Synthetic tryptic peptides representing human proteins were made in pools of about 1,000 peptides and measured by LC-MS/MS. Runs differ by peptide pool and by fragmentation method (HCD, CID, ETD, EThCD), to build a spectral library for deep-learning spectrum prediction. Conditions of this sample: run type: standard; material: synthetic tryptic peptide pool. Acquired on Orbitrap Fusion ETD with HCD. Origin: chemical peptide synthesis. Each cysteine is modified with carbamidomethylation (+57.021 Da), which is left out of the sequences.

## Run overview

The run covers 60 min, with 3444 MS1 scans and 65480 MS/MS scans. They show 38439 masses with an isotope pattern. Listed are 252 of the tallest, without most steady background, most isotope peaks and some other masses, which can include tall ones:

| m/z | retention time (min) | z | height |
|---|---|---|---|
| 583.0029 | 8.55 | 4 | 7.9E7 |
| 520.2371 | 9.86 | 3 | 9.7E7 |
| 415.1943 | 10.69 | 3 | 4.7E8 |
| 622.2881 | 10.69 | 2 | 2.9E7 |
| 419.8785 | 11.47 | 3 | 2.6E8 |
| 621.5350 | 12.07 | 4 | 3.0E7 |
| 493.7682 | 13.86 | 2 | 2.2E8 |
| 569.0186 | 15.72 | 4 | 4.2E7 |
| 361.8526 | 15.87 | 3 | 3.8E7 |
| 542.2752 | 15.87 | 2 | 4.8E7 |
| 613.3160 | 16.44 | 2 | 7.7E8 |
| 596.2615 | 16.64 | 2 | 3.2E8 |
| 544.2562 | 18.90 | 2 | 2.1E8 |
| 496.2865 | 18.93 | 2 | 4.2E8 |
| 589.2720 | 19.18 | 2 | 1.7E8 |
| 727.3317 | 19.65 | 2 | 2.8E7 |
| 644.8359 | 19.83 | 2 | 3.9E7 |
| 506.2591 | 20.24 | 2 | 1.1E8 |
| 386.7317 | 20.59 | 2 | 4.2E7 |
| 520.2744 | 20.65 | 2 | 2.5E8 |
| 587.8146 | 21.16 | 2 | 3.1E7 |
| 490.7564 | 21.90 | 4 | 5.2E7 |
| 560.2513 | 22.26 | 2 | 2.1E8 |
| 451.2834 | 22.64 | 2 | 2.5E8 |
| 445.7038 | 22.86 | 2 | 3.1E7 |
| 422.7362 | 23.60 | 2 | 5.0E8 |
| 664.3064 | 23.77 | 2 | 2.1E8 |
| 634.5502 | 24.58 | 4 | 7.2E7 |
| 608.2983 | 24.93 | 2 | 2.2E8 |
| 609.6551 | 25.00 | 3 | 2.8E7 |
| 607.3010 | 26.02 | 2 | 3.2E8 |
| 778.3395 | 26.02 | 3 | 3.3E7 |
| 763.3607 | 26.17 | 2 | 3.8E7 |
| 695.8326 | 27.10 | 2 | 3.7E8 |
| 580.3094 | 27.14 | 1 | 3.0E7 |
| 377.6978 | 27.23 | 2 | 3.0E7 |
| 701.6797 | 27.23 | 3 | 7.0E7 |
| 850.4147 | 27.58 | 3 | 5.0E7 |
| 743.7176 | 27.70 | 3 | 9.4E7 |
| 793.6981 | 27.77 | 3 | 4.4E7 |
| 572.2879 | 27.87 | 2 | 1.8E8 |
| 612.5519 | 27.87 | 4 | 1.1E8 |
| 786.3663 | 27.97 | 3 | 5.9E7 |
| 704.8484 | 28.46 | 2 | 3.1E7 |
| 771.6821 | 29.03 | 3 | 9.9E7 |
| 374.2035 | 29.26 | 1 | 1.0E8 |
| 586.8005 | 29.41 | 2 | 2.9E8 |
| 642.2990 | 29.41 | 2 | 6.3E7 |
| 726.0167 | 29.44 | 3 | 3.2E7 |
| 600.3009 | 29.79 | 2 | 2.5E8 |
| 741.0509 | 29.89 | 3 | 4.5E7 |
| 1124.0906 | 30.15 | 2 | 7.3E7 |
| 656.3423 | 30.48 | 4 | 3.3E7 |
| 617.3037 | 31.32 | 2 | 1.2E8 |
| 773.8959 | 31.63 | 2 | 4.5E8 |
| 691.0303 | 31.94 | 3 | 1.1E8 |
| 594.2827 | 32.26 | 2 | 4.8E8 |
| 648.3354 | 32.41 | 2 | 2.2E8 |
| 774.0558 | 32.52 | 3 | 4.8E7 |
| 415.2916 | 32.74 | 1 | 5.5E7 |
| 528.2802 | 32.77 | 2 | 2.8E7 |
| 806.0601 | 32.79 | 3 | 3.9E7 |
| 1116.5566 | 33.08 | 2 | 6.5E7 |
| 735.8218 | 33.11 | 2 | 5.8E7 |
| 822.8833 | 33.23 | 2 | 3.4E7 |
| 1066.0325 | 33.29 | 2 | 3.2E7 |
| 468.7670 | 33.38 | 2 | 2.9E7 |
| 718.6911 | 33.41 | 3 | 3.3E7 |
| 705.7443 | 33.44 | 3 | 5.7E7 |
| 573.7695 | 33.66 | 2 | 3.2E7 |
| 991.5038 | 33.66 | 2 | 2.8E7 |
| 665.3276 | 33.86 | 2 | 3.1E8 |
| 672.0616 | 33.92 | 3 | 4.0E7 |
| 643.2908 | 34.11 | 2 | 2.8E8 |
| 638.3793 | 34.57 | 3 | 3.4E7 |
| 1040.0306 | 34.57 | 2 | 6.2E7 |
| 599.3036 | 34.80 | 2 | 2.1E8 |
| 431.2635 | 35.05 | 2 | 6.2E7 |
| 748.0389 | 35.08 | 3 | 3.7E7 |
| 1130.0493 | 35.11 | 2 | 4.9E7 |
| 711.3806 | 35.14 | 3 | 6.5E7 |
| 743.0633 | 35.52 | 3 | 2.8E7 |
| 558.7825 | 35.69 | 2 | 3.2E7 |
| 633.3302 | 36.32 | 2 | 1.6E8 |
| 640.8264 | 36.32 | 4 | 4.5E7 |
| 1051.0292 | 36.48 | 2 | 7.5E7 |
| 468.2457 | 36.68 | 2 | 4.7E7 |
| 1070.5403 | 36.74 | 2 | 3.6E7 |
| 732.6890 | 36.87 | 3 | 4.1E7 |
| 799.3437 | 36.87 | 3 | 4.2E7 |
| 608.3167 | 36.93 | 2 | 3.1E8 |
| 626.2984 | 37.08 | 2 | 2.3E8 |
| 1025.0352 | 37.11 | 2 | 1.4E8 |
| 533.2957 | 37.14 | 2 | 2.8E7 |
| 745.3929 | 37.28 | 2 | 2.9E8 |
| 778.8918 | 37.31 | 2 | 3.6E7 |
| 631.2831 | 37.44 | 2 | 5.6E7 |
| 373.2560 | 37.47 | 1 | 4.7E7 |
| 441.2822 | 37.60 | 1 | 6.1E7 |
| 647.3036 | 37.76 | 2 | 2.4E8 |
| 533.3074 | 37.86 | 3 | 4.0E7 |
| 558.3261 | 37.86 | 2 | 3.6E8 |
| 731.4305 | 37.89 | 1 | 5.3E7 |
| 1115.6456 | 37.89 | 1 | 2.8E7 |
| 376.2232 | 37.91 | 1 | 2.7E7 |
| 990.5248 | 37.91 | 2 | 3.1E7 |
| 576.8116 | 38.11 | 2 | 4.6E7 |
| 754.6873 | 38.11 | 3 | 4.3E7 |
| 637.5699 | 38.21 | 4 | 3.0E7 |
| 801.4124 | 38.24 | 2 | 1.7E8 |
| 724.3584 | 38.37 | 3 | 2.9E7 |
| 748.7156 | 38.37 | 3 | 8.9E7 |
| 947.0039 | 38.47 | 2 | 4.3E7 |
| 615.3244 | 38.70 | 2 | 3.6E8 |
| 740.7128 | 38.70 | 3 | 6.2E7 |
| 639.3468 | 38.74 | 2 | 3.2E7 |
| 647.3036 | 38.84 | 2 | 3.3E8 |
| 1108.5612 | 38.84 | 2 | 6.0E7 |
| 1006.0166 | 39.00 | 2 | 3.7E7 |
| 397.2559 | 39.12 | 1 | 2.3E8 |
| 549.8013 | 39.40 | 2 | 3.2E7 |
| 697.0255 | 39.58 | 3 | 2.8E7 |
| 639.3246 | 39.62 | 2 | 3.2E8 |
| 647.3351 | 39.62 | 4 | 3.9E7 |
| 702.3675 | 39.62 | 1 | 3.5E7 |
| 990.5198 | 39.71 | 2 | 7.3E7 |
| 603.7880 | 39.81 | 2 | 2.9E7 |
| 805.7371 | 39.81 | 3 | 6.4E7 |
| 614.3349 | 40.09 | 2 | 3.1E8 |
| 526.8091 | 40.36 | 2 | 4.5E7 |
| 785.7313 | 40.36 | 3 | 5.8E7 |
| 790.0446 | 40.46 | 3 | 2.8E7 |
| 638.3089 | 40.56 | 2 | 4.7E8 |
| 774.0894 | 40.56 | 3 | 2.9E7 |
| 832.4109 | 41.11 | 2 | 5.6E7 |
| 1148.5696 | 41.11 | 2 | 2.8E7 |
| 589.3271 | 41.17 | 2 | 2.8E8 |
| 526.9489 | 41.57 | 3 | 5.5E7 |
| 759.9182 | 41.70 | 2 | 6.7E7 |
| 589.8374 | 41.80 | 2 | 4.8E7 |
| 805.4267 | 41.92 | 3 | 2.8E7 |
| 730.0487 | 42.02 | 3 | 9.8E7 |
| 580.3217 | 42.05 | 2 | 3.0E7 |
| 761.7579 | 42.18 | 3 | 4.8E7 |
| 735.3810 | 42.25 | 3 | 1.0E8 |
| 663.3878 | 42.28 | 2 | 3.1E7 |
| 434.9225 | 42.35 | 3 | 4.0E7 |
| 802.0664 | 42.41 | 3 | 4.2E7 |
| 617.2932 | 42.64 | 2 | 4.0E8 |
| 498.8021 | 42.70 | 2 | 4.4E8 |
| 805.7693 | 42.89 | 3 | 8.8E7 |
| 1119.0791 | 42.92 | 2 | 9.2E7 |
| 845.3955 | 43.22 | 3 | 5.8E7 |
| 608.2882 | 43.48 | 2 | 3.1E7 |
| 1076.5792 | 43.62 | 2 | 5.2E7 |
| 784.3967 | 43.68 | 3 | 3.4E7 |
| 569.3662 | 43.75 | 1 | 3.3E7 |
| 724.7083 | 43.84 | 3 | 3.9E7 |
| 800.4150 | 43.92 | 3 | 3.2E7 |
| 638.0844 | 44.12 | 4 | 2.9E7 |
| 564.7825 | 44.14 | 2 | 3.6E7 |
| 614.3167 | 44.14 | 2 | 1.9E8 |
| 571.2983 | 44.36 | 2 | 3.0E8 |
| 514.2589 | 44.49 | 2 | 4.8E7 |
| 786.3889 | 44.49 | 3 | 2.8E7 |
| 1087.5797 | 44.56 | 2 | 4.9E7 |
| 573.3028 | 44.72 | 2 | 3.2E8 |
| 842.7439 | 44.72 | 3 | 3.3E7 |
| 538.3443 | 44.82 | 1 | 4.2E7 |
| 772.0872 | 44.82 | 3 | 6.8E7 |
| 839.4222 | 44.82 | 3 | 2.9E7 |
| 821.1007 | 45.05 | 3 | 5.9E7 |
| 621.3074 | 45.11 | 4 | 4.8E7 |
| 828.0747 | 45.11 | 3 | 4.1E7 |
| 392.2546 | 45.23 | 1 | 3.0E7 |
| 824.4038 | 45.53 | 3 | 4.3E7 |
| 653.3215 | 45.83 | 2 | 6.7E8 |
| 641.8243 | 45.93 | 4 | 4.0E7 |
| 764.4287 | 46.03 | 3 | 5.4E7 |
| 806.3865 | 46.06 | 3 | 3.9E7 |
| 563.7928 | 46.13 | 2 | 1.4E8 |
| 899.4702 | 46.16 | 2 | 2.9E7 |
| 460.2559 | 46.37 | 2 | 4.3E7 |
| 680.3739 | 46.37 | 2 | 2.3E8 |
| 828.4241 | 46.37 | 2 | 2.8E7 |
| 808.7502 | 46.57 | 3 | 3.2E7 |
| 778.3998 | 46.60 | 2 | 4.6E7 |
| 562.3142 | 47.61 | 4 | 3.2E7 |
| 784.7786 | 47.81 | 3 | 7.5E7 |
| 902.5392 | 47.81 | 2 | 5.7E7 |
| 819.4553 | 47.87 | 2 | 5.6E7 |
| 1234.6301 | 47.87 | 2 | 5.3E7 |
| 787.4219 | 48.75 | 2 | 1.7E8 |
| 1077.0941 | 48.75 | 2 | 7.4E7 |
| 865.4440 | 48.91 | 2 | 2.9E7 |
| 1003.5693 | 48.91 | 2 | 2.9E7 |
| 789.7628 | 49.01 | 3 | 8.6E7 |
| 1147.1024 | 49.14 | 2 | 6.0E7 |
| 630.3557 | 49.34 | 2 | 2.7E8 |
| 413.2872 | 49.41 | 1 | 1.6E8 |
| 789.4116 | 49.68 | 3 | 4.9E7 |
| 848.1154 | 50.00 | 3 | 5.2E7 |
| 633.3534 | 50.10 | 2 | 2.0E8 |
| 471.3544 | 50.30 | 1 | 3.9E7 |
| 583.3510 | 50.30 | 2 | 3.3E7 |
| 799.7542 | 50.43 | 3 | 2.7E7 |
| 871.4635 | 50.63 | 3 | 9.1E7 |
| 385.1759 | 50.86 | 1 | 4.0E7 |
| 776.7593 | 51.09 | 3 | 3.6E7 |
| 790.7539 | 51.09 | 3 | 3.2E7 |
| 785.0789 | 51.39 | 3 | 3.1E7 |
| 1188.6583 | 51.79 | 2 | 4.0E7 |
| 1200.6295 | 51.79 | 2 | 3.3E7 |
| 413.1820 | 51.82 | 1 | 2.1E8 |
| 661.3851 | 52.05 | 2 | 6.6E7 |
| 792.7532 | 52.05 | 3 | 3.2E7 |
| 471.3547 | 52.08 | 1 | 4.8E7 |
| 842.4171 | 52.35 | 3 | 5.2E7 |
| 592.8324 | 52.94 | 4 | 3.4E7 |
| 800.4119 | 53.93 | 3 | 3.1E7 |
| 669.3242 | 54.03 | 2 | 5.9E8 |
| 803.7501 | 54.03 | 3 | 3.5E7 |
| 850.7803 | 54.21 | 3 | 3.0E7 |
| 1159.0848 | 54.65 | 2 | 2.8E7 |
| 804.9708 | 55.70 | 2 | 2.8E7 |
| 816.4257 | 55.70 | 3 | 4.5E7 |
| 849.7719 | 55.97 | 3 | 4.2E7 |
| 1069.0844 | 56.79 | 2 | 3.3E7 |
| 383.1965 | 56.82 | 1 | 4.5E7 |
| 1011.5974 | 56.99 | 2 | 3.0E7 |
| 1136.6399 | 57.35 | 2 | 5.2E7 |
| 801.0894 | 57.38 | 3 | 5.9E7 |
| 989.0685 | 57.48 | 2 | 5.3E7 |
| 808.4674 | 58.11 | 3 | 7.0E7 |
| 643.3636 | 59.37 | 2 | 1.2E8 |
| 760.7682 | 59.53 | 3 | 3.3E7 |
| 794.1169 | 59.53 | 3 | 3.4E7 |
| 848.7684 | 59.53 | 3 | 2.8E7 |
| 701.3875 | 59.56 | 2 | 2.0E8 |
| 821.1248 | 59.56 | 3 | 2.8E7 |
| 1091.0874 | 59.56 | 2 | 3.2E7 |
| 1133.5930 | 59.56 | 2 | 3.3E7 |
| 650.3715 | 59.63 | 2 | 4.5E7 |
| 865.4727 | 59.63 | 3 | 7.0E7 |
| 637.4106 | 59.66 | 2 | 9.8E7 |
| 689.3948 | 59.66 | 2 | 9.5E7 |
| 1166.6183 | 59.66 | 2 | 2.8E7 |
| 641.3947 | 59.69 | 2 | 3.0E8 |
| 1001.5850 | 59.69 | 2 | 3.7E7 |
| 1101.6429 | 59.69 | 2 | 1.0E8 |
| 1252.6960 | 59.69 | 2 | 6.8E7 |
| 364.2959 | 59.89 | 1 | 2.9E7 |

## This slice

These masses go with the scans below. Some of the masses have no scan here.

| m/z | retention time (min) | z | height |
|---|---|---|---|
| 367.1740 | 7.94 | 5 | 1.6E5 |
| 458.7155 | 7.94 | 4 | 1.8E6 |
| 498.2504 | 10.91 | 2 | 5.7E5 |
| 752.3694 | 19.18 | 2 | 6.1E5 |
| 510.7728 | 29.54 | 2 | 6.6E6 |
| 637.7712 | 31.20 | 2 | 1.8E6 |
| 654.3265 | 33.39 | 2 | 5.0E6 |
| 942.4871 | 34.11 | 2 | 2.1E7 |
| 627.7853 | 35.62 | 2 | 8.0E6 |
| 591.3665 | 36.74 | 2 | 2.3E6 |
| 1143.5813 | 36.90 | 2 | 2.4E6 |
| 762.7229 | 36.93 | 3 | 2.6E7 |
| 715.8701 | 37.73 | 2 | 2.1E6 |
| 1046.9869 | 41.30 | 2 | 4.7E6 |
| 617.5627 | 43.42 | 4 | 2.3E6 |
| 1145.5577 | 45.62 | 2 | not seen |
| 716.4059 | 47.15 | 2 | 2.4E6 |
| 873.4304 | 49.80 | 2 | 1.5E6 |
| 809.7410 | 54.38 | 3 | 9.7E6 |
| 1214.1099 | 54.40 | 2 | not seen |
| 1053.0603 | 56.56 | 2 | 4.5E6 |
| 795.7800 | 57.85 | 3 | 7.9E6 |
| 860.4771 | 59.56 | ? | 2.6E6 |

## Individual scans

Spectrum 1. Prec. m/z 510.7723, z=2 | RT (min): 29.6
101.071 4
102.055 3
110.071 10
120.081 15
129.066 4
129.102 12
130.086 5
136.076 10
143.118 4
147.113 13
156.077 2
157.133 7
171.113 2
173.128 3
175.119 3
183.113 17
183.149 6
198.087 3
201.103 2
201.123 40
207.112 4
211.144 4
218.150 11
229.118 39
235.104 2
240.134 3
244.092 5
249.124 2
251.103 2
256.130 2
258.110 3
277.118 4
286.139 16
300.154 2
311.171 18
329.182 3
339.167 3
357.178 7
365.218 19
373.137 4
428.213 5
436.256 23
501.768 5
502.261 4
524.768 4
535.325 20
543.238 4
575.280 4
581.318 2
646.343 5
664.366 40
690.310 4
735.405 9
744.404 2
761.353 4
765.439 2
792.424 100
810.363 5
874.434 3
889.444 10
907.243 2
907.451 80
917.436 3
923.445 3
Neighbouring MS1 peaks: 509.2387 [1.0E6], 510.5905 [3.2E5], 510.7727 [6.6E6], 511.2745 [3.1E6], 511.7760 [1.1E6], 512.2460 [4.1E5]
Interpreted peaks:
* 147.113 = y1 +K
* 218.150 = y2 +A
* 365.218 = y3 +F
* 436.256 = y4 +A
* 535.325 = y5 +V
* 664.366 = y6 +E
* 735.405 = y7 +A
* 792.424 = y8 +G
* 907.451 = y9 +D
* 229.118 = b2 +LD
* 286.139 = b3 +G
* 357.178 = b4 +A
* 874.434 = b9
* 129.102 = y1-H2O
* 130.086 = y1-NH3
* 889.444 = y9-H2O
* 339.167 = b4-H2O
* 201.123 = a2
* 329.182 = a4
* 501.768 = parent-H2O++
* 502.261 = parent-NH3++
* 101.071 = int. GA-CO
* 129.066 = int. GA
* 143.118 = int. VA-CO
* 171.113 = int. VA
* 244.092 = int. DGA
* 258.110 = int. GAE
* 300.154 = int. AEV
* 373.137 = int. DGAE
* 102.055 = immonium E
* 120.081 = immonium F
Candidates, best first:
1) LDGAEVAFAK, 99%

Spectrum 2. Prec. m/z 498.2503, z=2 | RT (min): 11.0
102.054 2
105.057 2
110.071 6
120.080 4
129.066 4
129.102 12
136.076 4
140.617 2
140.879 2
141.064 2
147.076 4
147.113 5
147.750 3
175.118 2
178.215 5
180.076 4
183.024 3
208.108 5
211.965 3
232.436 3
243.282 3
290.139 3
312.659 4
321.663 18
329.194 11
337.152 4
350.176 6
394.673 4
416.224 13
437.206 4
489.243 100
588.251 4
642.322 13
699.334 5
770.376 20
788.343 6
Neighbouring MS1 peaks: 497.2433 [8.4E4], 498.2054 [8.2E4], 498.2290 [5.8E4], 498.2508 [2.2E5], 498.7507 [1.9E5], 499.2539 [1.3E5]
Interpreted peaks:
* 175.118 = y1 +R
* 329.194 = y3 +PG
* 416.224 = y4 +S
* 642.322 = y6 +PE
* 321.663 = y6++
* 699.334 = y7 +G
* 350.176 = y7++
* 770.376 = y8 +A
* 312.659 = y6-H2O++
* 208.108 = b2-H2O
* 337.152 = b4-NH3
* 489.243 = parent-H2O++
* 129.066 = int. AG
* 102.054 = immonium E
Candidates, best first:
1) QPAGPESPGR, 99%

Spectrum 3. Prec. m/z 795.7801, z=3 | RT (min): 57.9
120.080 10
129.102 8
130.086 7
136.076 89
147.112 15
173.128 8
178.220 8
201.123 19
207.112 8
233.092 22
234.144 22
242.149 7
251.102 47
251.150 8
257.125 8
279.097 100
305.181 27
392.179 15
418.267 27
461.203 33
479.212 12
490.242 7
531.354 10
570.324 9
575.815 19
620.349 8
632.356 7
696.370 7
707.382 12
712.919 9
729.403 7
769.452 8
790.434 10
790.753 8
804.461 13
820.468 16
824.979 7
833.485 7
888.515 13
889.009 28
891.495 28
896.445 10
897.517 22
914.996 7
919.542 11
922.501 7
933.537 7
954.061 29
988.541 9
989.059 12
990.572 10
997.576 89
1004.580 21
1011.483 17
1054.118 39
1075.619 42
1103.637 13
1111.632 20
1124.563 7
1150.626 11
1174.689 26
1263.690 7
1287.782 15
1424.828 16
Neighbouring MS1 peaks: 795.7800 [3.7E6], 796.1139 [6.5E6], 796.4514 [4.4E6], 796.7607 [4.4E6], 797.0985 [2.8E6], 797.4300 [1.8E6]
Interpreted peaks:
* 147.112 = y1 +K
* 234.144 = y2 +S
* 305.181 = y3 +A
* 418.267 = y4 +L
* 531.354 = y5 +L
* 804.461 = y7 +CL
* 891.495 = y8 +S
* 1004.580 = y9 +L
* 1075.619 = y10 +A
* 1174.689 = y11 +V
* 1287.782 = y12 +L
* 1424.828 = y13 +H
* 712.919 = y13++
* 769.452 = y14++ +L
* 833.485 = y15++ +Q
* 897.517 = y16++ +Q
* 954.061 = y17++ +I
* 997.576 = y18++ +S
* 1054.118 = y19++ +I
* 1111.632 = y20++ +D
* 279.097 = b2 +YD
* 392.179 = b3 +I
* 479.212 = b4 +S
* 129.102 = y1-H2O
* 130.086 = y1-NH3
* 201.123 = y4-NH3++
* 824.979 = y15-NH3++
* 888.515 = y16-H2O++
* 889.009 = y16-NH3++
* 989.059 = y18-NH3++
* 461.203 = b4-H2O
* 251.102 = a2
* 242.149 = int. IQ
* 251.150 = int. LH
* 257.125 = int. QQ
* 136.076 = immonium Y
Candidates, best first:
1) YDISIQQLHLVALSCLLLASK, 99%
Another precursor seems to contribute: SPQVFHLLLDLLDAENHQAVK [z=3] - y6 696.370, y8 896.445, b8 922.501, y9 1011.483, y10 1124.563, b10 1150.626

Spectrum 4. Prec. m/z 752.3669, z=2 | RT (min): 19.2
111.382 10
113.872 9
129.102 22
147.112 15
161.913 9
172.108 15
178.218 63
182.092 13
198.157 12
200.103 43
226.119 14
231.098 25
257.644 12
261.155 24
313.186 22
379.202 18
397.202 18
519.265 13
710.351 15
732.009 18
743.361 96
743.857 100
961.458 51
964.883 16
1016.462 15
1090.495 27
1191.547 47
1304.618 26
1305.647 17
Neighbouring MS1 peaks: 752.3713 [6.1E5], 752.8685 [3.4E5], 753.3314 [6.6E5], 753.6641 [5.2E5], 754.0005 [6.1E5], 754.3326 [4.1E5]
Interpreted peaks:
* 147.112 = y1 +K
* 261.155 = y2 +N
* 961.458 = y8
* 1090.495 = y9 +E
* 1191.547 = y10 +T
* 1304.618 = y11 +L
* 200.103 = b2 +QA
* 313.186 = b3 +L
* 129.102 = y1-H2O
* 182.092 = b2-H2O
* 397.202 = b4-NH3
* 172.108 = a2
* 743.361 = parent-H2O++
* 743.857 = parent-NH3++
* 231.098 = int. TE
Candidates, best first:
1) QALTESQNEELNK, 99%

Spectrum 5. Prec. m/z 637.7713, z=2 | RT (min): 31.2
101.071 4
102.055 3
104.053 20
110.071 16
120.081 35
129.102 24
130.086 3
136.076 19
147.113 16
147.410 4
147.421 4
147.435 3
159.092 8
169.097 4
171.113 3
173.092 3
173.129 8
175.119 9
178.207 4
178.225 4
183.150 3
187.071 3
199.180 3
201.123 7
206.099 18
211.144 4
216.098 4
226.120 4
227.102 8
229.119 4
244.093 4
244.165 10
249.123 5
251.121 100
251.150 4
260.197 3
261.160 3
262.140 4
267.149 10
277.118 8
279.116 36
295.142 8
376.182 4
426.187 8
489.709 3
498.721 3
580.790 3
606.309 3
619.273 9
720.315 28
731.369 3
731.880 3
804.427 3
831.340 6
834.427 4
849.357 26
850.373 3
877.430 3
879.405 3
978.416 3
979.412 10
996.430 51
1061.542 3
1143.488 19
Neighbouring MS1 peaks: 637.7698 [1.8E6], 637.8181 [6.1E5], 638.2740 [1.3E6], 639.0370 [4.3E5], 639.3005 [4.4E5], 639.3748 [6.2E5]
Interpreted peaks:
* 262.140 = y2 +KD
* 376.182 = y3 +N
* 619.273 = y5 +NE
* 720.315 = y6 +T
* 849.357 = y7 +E
* 996.430 = y8 +F
* 498.721 = y8++
* 1143.488 = y9 +F
* 279.116 = b2 +MF
* 426.187 = b3 +F
* 831.340 = y7-H2O
* 978.416 = y8-H2O
* 979.412 = y8-NH3
* 489.709 = y8-H2O++
* 251.121 = a2
* 216.098 = int. TN
* 244.093 = int. NE
* 249.123 = int. FE-CO
* 267.149 = int. FF-CO
* 277.118 = int. FE
* 295.142 = int. FF
* 102.055 = immonium E
* 104.053 = immonium M
* 120.081 = immonium F
* 850.373 = y7 M+1
Candidates, best first:
1) MFFETNENKD, 99%

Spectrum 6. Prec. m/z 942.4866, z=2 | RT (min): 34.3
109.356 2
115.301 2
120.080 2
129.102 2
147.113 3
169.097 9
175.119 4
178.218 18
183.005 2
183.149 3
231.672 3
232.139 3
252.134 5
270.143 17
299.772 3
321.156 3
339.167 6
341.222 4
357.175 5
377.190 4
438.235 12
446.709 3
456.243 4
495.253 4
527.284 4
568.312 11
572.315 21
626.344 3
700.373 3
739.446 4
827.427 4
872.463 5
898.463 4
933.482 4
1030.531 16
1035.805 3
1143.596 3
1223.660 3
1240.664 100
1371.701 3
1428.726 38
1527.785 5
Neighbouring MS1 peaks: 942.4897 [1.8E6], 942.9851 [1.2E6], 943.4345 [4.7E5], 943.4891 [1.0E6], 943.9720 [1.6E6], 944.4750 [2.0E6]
Interpreted peaks:
* 175.119 = y1 +R
* 232.139 = y2 +G
* 572.315 = y6
* 700.373 = y7 +Q
* 872.463 = y9 +AT
* 1030.531 = y11 +SA
* 1143.596 = y12 +L
* 1240.664 = y13 +P
* 1371.701 = y14 +M
* 1428.726 = y15 +G
* 1527.785 = y16 +V
* 169.097 = b2 +PA
* 270.143 = b3 +T
* 357.175 = b4 +S
* 456.243 = b5 +V
* 1223.660 = y13-NH3
* 252.134 = b3-H2O
* 339.167 = b4-H2O
* 438.235 = b5-H2O
* 495.253 = b6-H2O
* 933.482 = parent-H2O++
Candidates, best first:
1) PATSVGMPLSAATQPGSVGR, 99%

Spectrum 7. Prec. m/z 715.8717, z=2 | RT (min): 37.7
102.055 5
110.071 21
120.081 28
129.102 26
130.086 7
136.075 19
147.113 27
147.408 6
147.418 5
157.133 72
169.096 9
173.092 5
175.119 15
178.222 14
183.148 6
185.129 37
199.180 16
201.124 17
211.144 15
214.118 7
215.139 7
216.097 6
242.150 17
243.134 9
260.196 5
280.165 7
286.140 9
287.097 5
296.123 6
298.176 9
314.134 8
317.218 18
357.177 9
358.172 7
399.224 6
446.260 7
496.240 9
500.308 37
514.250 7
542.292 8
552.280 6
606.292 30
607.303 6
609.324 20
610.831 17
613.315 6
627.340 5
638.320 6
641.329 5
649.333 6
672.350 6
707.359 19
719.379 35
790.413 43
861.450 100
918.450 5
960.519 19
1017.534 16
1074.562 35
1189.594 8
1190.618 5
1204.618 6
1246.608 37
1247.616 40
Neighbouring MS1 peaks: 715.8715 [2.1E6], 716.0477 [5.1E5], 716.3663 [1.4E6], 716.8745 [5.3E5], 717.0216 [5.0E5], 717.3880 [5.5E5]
Interpreted peaks:
* 147.113 = y1 +K
* 260.196 = y2 +L
* 317.218 = y3 +G
* 446.260 = y4 +E
* 606.292 = y5 +C
* 719.379 = y6 +L
* 790.413 = y7 +A
* 861.450 = y8 +A
* 960.519 = y9 +V
* 1017.534 = y10 +G
* 1074.562 = y11 +G
* 1189.594 = y12 +D
* 1246.608 = y13 +G
* 185.129 = b2 +AL
* 242.150 = b3 +G
* 357.177 = b4 +D
* 641.329 = b8
* 129.102 = y1-H2O
* 130.086 = y1-NH3
* 552.280 = b7-H2O
* 157.133 = a2
* 707.359 = parent-NH3++
* 214.118 = int. GGV
* 286.140 = int. LGD
* 287.097 = int. GDGG
* 102.055 = immonium E
* 607.303 = y5 M+1
* 1247.616 = y13 M+1
Candidates, best first:
1) ALGDGGVAALCEGLK, 99%

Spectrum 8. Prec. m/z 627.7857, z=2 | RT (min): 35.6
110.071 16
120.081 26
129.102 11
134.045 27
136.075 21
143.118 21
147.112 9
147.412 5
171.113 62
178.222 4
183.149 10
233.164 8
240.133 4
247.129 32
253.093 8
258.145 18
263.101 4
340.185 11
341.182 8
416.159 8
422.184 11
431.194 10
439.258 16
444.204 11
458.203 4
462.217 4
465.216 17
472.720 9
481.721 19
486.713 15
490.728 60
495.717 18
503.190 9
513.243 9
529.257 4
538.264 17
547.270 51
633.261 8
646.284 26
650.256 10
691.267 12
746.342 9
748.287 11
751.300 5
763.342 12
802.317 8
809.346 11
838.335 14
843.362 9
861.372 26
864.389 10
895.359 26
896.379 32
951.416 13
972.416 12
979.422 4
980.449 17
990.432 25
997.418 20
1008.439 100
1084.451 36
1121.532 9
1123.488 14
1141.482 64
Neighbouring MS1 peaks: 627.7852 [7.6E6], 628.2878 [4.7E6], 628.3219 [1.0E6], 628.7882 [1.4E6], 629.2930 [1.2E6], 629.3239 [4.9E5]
Interpreted peaks:
* 134.045 = y1 +D
* 247.129 = y2 +L
* 646.284 = y5 +HDF
* 809.346 = y6 +Y
* 896.379 = y7 +S
* 997.418 = y8 +T
* 1084.451 = y9 +S
* 1141.482 = y10 +G
* 171.113 = b2 +LG
* 258.145 = b3 +S
* 746.342 = b7
* 861.372 = b8 +D
* 431.194 = b8++
* 1008.439 = b9 +F
* 1121.532 = b10 +L
* 979.422 = y8-H2O
* 240.133 = b3-H2O
* 341.182 = b4-H2O
* 843.362 = b8-H2O
* 422.184 = b8-H2O++
* 990.432 = b9-H2O
* 495.717 = b9-H2O++
* 143.118 = a2
* 980.449 = a9
* 253.093 = int. HD
* 263.101 = int. DF
* 416.159 = int. YHD
* 503.190 = int. SYHD
* 513.243 = int. HDFL
* 110.071 = immonium H
* 120.081 = immonium F
* 136.075 = immonium Y
Candidates, best first:
1) LGSTSYHDFLD, 99%

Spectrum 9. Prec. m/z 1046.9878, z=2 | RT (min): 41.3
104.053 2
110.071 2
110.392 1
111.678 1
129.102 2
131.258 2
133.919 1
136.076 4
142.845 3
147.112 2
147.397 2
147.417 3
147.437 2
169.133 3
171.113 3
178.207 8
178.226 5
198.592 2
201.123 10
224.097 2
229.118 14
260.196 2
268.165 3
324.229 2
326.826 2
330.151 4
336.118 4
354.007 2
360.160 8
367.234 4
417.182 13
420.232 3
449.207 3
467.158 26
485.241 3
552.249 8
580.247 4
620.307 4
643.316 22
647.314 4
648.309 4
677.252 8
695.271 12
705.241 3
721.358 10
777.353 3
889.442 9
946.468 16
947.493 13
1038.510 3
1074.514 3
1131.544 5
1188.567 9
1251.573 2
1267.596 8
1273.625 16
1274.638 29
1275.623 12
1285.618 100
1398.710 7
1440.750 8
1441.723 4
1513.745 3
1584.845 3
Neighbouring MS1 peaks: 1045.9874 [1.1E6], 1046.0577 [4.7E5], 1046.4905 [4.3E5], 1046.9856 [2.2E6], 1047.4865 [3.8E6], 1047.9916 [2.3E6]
Interpreted peaks:
* 147.112 = y1 +K
* 260.196 = y2 +L
* 420.232 = y3 +C
* 620.307 = y5 +EA
* 721.358 = y6 +T
* 889.442 = y8 +PA
* 946.468 = y9 +G
* 1074.514 = y11 +GA
* 1131.544 = y12 +G
* 1188.567 = y13 +G
* 1285.618 = y14 +P
* 643.316 = y14++
* 1398.710 = y15 +L
* 1513.745 = y16 +D
* 229.118 = b2 +DI
* 360.160 = b3 +M
* 417.182 = b4 +G
* 580.247 = b5 +Y
* 695.271 = b6 +D
* 129.102 = y1-H2O
* 1267.596 = y14-H2O
* 677.252 = b6-H2O
* 201.123 = a2
* 552.249 = a5
* 268.165 = int. LPG
* 336.118 = int. GYD
* 449.207 = int. GYDL
* 467.158 = int. MGYD
* 104.053 = immonium M
* 136.076 = immonium Y
Candidates, best first:
1) DIMGYDLPGGGAGPATEACLK, 99%

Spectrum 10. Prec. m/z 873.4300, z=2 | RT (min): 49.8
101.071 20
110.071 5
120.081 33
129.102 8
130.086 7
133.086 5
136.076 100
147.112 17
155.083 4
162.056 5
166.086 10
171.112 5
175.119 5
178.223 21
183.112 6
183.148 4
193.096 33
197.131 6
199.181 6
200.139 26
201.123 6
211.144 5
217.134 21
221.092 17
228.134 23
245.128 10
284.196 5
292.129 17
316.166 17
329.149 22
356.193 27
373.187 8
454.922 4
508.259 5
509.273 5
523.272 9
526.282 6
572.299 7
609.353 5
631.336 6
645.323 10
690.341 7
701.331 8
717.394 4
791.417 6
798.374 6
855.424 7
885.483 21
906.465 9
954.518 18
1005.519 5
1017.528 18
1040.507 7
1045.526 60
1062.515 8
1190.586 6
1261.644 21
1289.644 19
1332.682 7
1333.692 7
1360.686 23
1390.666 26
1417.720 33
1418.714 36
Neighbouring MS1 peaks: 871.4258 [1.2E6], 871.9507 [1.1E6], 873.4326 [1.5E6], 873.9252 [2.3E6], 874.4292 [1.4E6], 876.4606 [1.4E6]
Interpreted peaks:
* 166.086 = y1 +F
* 329.149 = y2 +Y
* 701.331 = y6
* 1390.666 = y11
* 228.134 = b2 +NL
* 356.193 = b3 +Q
* 609.353 = b5 +PR
* 885.483 = b7 +IY
* 1045.526 = b8 +C
* 523.272 = b8++
* 1289.644 = b10 +PF
* 645.323 = b10++
* 1360.686 = b11 +A
* 1417.720 = b12 +G
* 200.139 = a2
* 1017.528 = a8
* 1261.644 = a10
* 1332.682 = a11
* 193.096 = int. GY-CO
* 217.134 = int. PF-CO
* 221.092 = int. GY
* 245.128 = int. PF
* 292.129 = int. AGY
* 316.166 = int. PFA
* 373.187 = int. PFAG
* 690.341 = int. PRIYC
* 101.071 = immonium Q
* 120.081 = immonium F
* 136.076 = immonium Y
* 1333.692 = a11 M+1
* 1418.714 = b12 M+1
Candidates, best first:
1) NLQPRIYCPFAGYF, 99%

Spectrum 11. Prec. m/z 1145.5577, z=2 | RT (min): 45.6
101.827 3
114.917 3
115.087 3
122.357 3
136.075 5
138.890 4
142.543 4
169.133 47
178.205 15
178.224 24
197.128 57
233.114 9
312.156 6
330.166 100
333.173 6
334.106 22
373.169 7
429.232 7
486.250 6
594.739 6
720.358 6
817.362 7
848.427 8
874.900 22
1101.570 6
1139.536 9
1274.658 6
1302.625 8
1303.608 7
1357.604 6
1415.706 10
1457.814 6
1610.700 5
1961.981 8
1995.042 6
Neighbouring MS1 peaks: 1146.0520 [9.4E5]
Interpreted peaks:
* 233.114 = y2 +VD
* 330.166 = y3 +P
* 429.232 = y4 +V
* 486.250 = b5
* 720.358 = b7 +PH
* 848.427 = b8 +Q
* 1139.536 = b10 +QY
* 1302.625 = b11 +Y
* 1415.706 = b12 +I
* 817.362 = b14++ +AM(ox)
* 874.900 = b15++ +D
* 312.156 = y3-H2O
* 169.133 = int. VP-CO
* 197.128 = int. VP
* 334.106 = int. AM(ox)D
* 373.169 = int. SGLD
* 136.075 = immonium Y
* 1303.608 = b11 M+1
Candidates, best first:
1) ISGLDPHQQYYIAM(ox)DIVPVD, 99%

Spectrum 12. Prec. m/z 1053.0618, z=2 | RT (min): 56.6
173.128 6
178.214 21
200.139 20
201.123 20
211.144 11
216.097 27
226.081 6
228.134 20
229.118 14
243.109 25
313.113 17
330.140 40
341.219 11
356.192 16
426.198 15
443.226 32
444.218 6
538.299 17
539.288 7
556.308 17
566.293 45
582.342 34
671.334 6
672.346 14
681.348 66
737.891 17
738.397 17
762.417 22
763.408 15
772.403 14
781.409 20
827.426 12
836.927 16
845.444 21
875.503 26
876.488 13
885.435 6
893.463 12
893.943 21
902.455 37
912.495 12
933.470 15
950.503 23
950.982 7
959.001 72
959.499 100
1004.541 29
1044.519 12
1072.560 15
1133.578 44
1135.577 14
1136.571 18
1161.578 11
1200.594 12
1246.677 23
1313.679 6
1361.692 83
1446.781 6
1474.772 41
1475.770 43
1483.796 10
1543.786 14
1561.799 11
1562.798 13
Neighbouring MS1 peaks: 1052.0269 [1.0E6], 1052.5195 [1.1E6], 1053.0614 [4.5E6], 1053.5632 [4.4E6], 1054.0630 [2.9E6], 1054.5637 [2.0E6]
Interpreted peaks:
* 201.123 = b2 +SL
* 566.293 = b5 +LDH
* 762.417 = b7 +PV
* 875.503 = b8 +L
* 1004.541 = b9 +E
* 1133.578 = b10 +E
* 1246.677 = b11 +L
* 1361.692 = b12 +D
* 681.348 = b12++
* 1474.772 = b13 +L
* 737.891 = b13++
* 1561.799 = b14 +S
* 781.409 = b14++
* 845.444 = b15++ +Q
* 902.455 = b16++ +N
* 959.001 = b17++ +L
* 672.346 = b12-H2O++
* 1543.786 = b14-H2O
* 772.403 = b14-H2O++
* 836.927 = b15-NH3++
* 893.463 = b16-H2O++
* 893.943 = b16-NH3++
* 950.503 = b17-NH3++
* 173.128 = a2
* 538.299 = a5
* 1446.781 = a13
* 200.139 = int. NL-CO
* 216.097 = int. SQ
* 228.134 = int. NL
* 229.118 = int. LD
* 243.109 = int. QN
* 330.140 = int. SQN
* 341.219 = int. NLI
* 356.192 = int. QNL
* 443.226 = int. LSQN
* 738.397 = b13++ M+1
* 763.408 = b7 M+1
* 959.499 = b17++ M+1
* 1475.770 = b13 M+1
* 1562.798 = b14 M+1
Candidates, best first:
1) SLLDHPVLEELDLSQNLIG, 99%

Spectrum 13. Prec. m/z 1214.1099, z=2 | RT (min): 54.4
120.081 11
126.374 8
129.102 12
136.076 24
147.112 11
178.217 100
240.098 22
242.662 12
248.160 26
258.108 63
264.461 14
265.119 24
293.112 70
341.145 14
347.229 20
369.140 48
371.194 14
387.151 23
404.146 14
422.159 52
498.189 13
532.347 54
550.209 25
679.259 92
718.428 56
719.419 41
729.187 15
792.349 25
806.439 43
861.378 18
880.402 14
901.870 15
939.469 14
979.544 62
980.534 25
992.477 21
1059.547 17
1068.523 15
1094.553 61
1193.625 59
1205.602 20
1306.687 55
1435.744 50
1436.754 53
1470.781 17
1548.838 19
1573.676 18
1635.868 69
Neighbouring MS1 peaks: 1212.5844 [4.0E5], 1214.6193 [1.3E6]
Interpreted peaks:
* 147.112 = y1 +K
* 248.160 = y2 +T
* 347.229 = y3 +V
* 532.347 = y5 +GK
* 718.428 = y6 +W
* 979.544 = y8 +NF
* 1094.553 = y9 +D
* 1193.625 = y10 +V
* 1306.687 = y11 +I
* 1435.744 = y12 +E
* 1548.838 = y13 +L
* 1635.868 = y14 +S
* 939.469 = y16++ +EI
* 293.112 = b2 +YE
* 422.159 = b3 +E
* 550.209 = b4 +Q
* 679.259 = b5 +E
* 792.349 = b6 +I
* 992.477 = b8 +SL
* 129.102 = y1-H2O
* 1059.547 = y18-NH3++
* 404.146 = b3-H2O
* 861.378 = b7-H2O
* 265.119 = a2
* 1205.602 = parent-NH3++
* 240.098 = int. EQ-H2O
* 258.108 = int. EQ
* 369.140 = int. EEQ-H2O
* 371.194 = int. QEI
* 387.151 = int. EEQ
* 120.081 = immonium F
* 136.076 = immonium Y
* 719.419 = y6 M+1
* 980.534 = y8 M+1
* 1436.754 = y12 M+1
Candidates, best first:
1) YEEQEISLEIVDNFWGKVTK, 99%

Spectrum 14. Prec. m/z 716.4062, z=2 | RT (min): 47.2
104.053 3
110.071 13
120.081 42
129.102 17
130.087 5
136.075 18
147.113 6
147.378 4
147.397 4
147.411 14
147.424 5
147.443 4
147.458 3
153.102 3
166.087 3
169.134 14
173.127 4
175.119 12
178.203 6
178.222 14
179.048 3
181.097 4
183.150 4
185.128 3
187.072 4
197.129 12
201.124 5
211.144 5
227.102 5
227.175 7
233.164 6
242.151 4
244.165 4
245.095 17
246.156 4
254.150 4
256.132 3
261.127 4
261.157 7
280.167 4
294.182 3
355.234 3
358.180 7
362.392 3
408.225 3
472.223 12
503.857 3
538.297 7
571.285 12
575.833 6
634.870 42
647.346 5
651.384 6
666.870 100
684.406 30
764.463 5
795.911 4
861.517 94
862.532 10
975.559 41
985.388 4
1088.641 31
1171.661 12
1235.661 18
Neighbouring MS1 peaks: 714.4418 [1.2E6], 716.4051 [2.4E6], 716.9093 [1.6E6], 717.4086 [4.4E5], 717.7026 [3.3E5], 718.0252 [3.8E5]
Interpreted peaks:
* 175.119 = y1 +R
* 538.297 = y4 +YSL
* 651.384 = y5 +I
* 764.463 = y6 +L
* 861.517 = y7 +P
* 975.559 = y8 +N
* 1088.641 = y9 +L
* 666.870 = y11++ +PM(ox)
* 197.129 = b2 +VP
* 571.285 = b5 +M(ox)LN
* 634.870 = y11-CH4SO++
* 280.167 = b3-CH4SO
* 169.134 = a2
* 684.406 = parent-CH4SO++
* 173.127 = int. SL-CO
* 183.150 = int. PL-CO
* 201.124 = int. SL
* 211.144 = int. PL
* 227.175 = int. LI
* 245.095 = int. PM(ox)
* 261.127 = int. M(ox)L
* 358.180 = int. PM(ox)L
* 472.223 = int. PM(ox)LN
* 104.053 = immonium M
* 136.075 = immonium Y
* 862.532 = y7 M+1
Candidates, best first:
1) VPM(ox)LNPLIYSLR, 99%

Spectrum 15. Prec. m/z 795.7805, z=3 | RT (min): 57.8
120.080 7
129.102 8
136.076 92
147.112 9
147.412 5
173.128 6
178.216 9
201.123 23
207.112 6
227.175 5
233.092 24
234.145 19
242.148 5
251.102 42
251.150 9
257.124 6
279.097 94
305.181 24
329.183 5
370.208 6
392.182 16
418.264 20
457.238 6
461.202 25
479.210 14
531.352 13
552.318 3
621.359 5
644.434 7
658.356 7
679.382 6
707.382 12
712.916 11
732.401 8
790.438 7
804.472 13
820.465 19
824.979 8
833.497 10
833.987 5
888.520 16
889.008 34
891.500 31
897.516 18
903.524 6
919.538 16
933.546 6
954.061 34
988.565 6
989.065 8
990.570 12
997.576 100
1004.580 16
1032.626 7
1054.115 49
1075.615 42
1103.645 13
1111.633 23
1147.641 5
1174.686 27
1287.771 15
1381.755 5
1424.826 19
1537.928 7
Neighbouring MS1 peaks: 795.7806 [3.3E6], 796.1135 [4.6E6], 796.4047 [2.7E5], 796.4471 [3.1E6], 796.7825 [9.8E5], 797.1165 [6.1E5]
The same precursor as scan 3 and at about the same time. The peaks in common include that scan's y13, y13++, y15++, y16++, y17++, y18++, y19++ and y20++.
Interpreted peaks:
* 147.112 = y1 +K
* 234.145 = y2 +S
* 305.181 = y3 +A
* 418.264 = y4 +L
* 531.352 = y5 +L
* 644.434 = y6 +L
* 804.472 = y7 +C
* 891.500 = y8 +S
* 1004.580 = y9 +L
* 1075.615 = y10 +A
* 1174.686 = y11 +V
* 1287.771 = y12 +L
* 1424.826 = y13 +H
* 712.916 = y13++
* 1537.928 = y14 +L
* 833.497 = y15++ +Q
* 897.516 = y16++ +Q
* 954.061 = y17++ +I
* 997.576 = y18++ +S
* 1054.115 = y19++ +I
* 1111.633 = y20++ +D
* 279.097 = b2 +YD
* 392.182 = b3 +I
* 479.210 = b4 +S
* 1381.755 = b12
* 129.102 = y1-H2O
* 201.123 = y4-NH3++
* 824.979 = y15-NH3++
* 888.520 = y16-H2O++
* 889.008 = y16-NH3++
* 988.565 = y18-H2O++
* 989.065 = y18-NH3++
* 461.202 = b4-H2O
* 251.102 = a2
* 227.175 = int. LL
* 242.148 = int. IQ
* 251.150 = int. LH
* 257.124 = int. QQ
* 329.183 = int. SIQ
* 370.208 = int. IQQ
* 457.238 = int. SIQQ
* 136.076 = immonium Y
* 833.987 = y15++ M+1
Candidates, best first:
1) YDISIQQLHLVALSCLLLASK, 99%

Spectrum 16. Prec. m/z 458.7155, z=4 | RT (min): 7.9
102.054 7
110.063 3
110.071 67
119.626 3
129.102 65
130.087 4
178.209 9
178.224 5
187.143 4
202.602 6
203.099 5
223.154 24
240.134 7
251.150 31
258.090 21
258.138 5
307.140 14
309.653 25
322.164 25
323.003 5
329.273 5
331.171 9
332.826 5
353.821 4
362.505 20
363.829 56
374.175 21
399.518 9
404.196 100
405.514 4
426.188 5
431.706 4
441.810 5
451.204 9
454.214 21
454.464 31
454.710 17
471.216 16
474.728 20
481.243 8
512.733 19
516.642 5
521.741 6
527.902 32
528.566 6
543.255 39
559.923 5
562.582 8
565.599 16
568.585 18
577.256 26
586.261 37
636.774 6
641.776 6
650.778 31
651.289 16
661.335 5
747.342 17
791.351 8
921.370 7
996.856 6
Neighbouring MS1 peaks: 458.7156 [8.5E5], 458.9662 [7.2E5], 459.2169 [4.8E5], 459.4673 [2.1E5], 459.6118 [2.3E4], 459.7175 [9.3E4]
Interpreted peaks:
* 307.140 = y2 +CK
* 404.196 = y3 +P
* 202.602 = y3++
* 661.335 = y5 +EK
* 331.171 = y5++
* 474.728 = y8++ +GTE
* 543.255 = y9++ +H
* 362.505 = y9+++
* 405.514 = y10+++ +E
* 451.204 = y11+++ +H
* 791.351 = y13++ +TE
* 527.902 = y13+++
* 565.599 = y14+++ +L
* 251.150 = b2 +HL
* 481.243 = b4 +TE
* 309.653 = b5++ +H
* 747.342 = b6 +E
* 374.175 = b6++
* 471.216 = b8++ +HG
* 521.741 = b9++ +T
* 586.261 = b10++ +E
* 650.778 = b11++ +E
* 562.582 = b14+++ +KPC
* 129.102 = y1-H2O
* 130.087 = y1-NH3
* 258.138 = y4-NH3++
* 322.164 = y5-H2O++
* 512.733 = b9-H2O++
* 577.256 = b10-H2O++
* 641.776 = b11-H2O++
* 223.154 = a2
* 454.214 = parent-H2O++++
* 454.464 = parent-NH3++++
* 258.090 = int. PC
* 102.054 = immonium E
* 110.071 = immonium H
* 454.710 = parent-NH3++++ M+1
* 651.289 = b11++ M+1
Candidates, best first:
1) HLTEHEHGTEEKPCK, 99%

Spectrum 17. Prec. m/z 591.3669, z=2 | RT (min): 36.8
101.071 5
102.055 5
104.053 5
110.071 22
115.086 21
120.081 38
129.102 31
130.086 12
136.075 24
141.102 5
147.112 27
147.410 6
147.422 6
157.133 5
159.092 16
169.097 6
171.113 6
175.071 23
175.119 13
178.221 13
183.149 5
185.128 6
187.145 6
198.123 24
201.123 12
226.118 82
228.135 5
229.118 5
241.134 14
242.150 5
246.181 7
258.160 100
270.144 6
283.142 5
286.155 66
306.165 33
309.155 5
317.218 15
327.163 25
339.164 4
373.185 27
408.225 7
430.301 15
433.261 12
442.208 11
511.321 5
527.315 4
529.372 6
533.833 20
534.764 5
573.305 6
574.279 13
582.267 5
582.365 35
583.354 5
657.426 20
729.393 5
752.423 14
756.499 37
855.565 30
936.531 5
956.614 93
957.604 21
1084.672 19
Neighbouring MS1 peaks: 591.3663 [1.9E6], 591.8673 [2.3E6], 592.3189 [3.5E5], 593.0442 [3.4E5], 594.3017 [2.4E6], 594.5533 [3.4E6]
Interpreted peaks:
* 147.112 = y1 +K
* 246.181 = y2 +V
* 317.218 = y3 +A
* 430.301 = y4 +L
* 529.372 = y5 +V
* 657.426 = y6 +Q
* 756.499 = y7 +V
* 855.565 = y8 +V
* 956.614 = y9 +T
* 1084.672 = y10 +Q
* 226.118 = b2 +PQ
* 327.163 = b3 +T
* 752.423 = b7
* 129.102 = y1-H2O
* 130.086 = y1-NH3
* 533.833 = y10-H2O++
* 309.155 = b3-H2O
* 408.225 = b4-H2O
* 198.123 = a2
* 582.365 = parent-H2O++
* 157.133 = int. LA-CO
* 171.113 = int. AV
* 185.128 = int. LA
* 201.123 = int. TV
* 228.135 = int. VQ
* 101.071 = immonium Q
* 957.604 = y9 M+1
Candidates, best first:
1) PQTVVQVLAVK, 99%

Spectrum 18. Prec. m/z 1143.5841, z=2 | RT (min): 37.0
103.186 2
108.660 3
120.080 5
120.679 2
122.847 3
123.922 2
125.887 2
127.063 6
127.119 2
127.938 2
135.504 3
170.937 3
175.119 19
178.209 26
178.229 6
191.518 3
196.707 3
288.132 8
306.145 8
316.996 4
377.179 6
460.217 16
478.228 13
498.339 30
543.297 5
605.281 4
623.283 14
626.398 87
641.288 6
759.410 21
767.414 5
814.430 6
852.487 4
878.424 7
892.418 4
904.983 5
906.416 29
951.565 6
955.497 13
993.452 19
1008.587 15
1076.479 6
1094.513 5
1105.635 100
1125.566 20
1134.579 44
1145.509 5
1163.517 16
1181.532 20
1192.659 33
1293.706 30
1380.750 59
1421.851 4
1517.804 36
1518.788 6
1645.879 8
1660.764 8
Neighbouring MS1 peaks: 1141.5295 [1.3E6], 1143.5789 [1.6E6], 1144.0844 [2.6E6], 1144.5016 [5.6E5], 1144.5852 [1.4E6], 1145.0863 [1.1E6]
Interpreted peaks:
* 175.119 = y1 +R
* 498.339 = y4 +PLL
* 626.398 = y5 +Q
* 951.565 = y8 +PLD
* 1008.587 = y9 +G
* 1105.635 = y10 +P
* 1192.659 = y11 +S
* 1293.706 = y12 +T
* 1380.750 = y13 +S
* 1517.804 = y14 +H
* 759.410 = y14++
* 1645.879 = y15 +Q
* 904.983 = y16++ +Y
* 955.497 = y17++ +T
* 306.145 = b3 +ASF
* 377.179 = b4 +A
* 478.228 = b5 +T
* 641.288 = b6 +Y
* 906.416 = b8 +QH
* 993.452 = b9 +S
* 1094.513 = b10 +T
* 1181.532 = b11 +S
* 1660.764 = b16
* 814.430 = y15-H2O++
* 288.132 = b3-H2O
* 460.217 = b5-H2O
* 623.283 = b6-H2O
* 1076.479 = b10-H2O
* 1163.517 = b11-H2O
* 878.424 = a8
* 1134.579 = parent-H2O++
* 120.080 = immonium F
* 1518.788 = y14 M+1
Candidates, best first:
1) ASFATYQHSTSPGPLDQPLLR, 99%

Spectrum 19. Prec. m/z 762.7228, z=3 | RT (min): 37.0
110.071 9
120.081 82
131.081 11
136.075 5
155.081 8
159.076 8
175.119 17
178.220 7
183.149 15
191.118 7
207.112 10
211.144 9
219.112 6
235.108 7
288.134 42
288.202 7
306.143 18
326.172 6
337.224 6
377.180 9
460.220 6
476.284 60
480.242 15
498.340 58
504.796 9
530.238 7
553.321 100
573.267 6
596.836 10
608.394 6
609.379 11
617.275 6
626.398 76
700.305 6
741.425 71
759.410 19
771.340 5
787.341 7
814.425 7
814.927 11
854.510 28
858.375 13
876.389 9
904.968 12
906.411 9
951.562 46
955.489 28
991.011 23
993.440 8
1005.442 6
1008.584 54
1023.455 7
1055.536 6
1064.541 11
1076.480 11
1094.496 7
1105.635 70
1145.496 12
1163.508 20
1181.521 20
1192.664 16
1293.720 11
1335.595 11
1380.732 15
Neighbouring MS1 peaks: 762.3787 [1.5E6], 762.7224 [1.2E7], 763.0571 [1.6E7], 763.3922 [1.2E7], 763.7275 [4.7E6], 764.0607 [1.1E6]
Same neutral mass as scan 18, at another charge and at about the same time. The peaks in common include that scan's y8, y9, y10, y11, y12, y14++, y16++ and y17++.
Interpreted peaks:
* 175.119 = y1 +R
* 288.202 = y2 +L
* 498.340 = y4 +PL
* 626.398 = y5 +Q
* 741.425 = y6 +D
* 854.510 = y7 +L
* 951.562 = y8 +P
* 476.284 = y8++
* 1008.584 = y9 +G
* 504.796 = y9++
* 1105.635 = y10 +P
* 553.321 = y10++
* 1192.664 = y11 +S
* 596.836 = y11++
* 1293.720 = y12 +T
* 759.410 = y14++ +HS
* 904.968 = y16++ +YQ
* 955.489 = y17++ +T
* 991.011 = y18++ +A
* 1064.541 = y19++ +F
* 159.076 = b2 +AS
* 306.143 = b3 +F
* 377.180 = b4 +A
* 906.411 = b8
* 993.440 = b9 +S
* 1094.496 = b10 +T
* 1181.521 = b11 +S
* 1335.595 = b13 +PG
* 814.425 = y15-H2O++
* 814.927 = y15-NH3++
* 1055.536 = y19-H2O++
* 288.134 = b3-H2O
* 460.220 = b5-H2O
* 1076.480 = b10-H2O
* 1163.508 = b11-H2O
* 131.081 = a2
* 155.081 = int. PG
* 183.149 = int. PL-CO
* 191.118 = int. FA-CO
* 207.112 = int. SF-CO
* 211.144 = int. PL
* 219.112 = int. FA
* 235.108 = int. SF
* 326.172 = int. PLD
* 480.242 = int. PGPLD
* 530.238 = int. TYQH
* 110.071 = immonium H
* 120.081 = immonium F
* 136.075 = immonium Y
Candidates, best first:
1) ASFATYQHSTSPGPLDQPLLR, 99%

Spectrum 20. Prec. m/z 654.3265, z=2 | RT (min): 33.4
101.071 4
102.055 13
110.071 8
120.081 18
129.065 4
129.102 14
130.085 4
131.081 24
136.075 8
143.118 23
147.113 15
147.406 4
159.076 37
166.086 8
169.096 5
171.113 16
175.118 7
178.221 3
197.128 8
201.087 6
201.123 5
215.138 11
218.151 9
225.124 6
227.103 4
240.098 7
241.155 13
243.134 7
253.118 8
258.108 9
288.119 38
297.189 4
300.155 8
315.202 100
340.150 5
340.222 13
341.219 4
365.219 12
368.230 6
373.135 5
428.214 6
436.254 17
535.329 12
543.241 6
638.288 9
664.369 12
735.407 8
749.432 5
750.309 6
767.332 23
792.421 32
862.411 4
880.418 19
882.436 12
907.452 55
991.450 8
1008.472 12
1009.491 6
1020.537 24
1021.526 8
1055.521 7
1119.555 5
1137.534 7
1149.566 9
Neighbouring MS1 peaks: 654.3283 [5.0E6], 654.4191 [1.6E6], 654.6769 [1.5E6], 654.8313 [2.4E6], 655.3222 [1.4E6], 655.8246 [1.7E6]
Relative to scan 1, this peptide measures about 287.11 Da heavier. Shared peaks include that scan's y2, y3, y4, y5, y6, y7, y8 and y9.
Interpreted peaks:
* 147.113 = y1 +K
* 218.151 = y2 +A
* 365.219 = y3 +F
* 436.254 = y4 +A
* 535.329 = y5 +V
* 664.369 = y6 +E
* 735.407 = y7 +A
* 792.421 = y8 +G
* 907.452 = y9 +D
* 1020.537 = y10 +L
* 1149.566 = y11 +E
* 159.076 = b2 +SA
* 288.119 = b3 +E
* 129.102 = y1-H2O
* 130.085 = y1-NH3
* 201.123 = y2-NH3
* 131.081 = a2
* 101.071 = int. GA-CO
* 129.065 = int. GA
* 143.118 = int. VA-CO
* 171.113 = int. VA
* 201.087 = int. AE
* 215.138 = int. EL-CO
* 225.124 = int. EL-H2O
* 240.098 = int. GAE-H2O
* 243.134 = int. EL
* 258.108 = int. GAE
* 300.155 = int. AEV
* 373.135 = int. DGAE
* 102.055 = immonium E
* 120.081 = immonium F
* 1021.526 = y10 M+1
Candidates, best first:
1) SAELDGAEVAFAK, 99%

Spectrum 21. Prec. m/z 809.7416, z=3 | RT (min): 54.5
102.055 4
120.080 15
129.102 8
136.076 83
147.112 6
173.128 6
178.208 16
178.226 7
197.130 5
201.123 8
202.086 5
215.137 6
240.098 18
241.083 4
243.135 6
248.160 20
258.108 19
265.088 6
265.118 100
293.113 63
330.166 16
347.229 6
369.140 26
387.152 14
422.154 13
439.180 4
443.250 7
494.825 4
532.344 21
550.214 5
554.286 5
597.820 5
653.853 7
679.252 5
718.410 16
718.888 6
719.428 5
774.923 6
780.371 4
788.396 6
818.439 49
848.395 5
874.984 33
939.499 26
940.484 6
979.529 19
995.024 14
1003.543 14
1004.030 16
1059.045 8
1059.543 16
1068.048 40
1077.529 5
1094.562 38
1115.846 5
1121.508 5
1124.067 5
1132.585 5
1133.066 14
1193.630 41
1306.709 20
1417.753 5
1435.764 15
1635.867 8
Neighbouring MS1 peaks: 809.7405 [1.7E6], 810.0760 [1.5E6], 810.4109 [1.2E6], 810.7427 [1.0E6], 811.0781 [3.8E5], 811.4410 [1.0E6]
Same neutral mass as scan 13, in a different charge state and at about the same time. Shared peaks include that scan's y3, y5, y8, y9, y10, y11, y12 and y14.
Interpreted peaks:
* 147.112 = y1 +K
* 248.160 = y2 +T
* 347.229 = y3 +V
* 532.344 = y5 +GK
* 718.410 = y6 +W
* 979.529 = y8 +NF
* 1094.562 = y9 +D
* 1193.630 = y10 +V
* 1306.709 = y11 +I
* 653.853 = y11++
* 1435.764 = y12 +E
* 774.923 = y13++ +L
* 1635.867 = y14 +S
* 818.439 = y14++
* 874.984 = y15++ +I
* 939.499 = y16++ +E
* 1003.543 = y17++ +Q
* 1068.048 = y18++ +E
* 1132.585 = y19++ +E
* 293.113 = b2 +YE
* 422.154 = b3 +E
* 550.214 = b4 +Q
* 679.252 = b5 +E
* 1121.508 = b9
* 129.102 = y1-H2O
* 1077.529 = y9-NH3
* 1417.753 = y12-H2O
* 995.024 = y17-NH3++
* 1059.045 = y18-H2O++
* 1059.543 = y18-NH3++
* 1124.067 = y19-NH3++
* 265.118 = a2
* 173.128 = int. IS-CO
* 201.123 = int. IS
* 215.137 = int. EI-CO
* 240.098 = int. EQ-H2O
* 243.135 = int. EI
* 258.108 = int. EQ
* 330.166 = int. EIS
* 369.140 = int. EEQ-H2O
* 387.152 = int. EEQ
* 443.250 = int. EISL
* 102.055 = immonium E
* 120.080 = immonium F
* 136.076 = immonium Y
* 1004.030 = y17++ M+1
Candidates, best first:
1) YEEQEISLEIVDNFWGKVTK, 99%

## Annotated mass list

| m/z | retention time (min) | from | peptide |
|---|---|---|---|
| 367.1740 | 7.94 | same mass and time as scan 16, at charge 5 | HLTEHEHGTEEKPCK |
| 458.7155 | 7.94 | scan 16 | HLTEHEHGTEEKPCK |
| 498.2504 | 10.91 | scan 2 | QPAGPESPGR |
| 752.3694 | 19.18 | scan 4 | QALTESQNEELNK |
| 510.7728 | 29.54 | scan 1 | LDGAEVAFAK |
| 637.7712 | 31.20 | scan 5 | MFFETNENKD |
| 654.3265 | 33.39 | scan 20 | SAELDGAEVAFAK |
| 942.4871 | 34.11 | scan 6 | PATSVGMPLSAATQPGSVGR |
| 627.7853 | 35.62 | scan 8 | LGSTSYHDFLD |
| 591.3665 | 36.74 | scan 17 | PQTVVQVLAVK |
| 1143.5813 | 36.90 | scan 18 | ASFATYQHSTSPGPLDQPLLR |
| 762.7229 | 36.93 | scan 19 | ASFATYQHSTSPGPLDQPLLR |
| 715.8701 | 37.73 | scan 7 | ALGDGGVAALCEGLK |
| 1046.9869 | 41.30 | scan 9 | DIMGYDLPGGGAGPATEACLK |
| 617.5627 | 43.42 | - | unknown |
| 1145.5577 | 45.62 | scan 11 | ISGLDPHQQYYIAM(ox)DIVPVD |
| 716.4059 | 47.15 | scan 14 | VPM(ox)LNPLIYSLR |
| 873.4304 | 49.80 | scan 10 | NLQPRIYCPFAGYF |
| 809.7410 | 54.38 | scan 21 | YEEQEISLEIVDNFWGKVTK |
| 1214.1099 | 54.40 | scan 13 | YEEQEISLEIVDNFWGKVTK |
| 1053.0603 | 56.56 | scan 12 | SLLDHPVLEELDLSQNLIG |
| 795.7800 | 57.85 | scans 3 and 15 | YDISIQQLHLVALSCLLLASK |
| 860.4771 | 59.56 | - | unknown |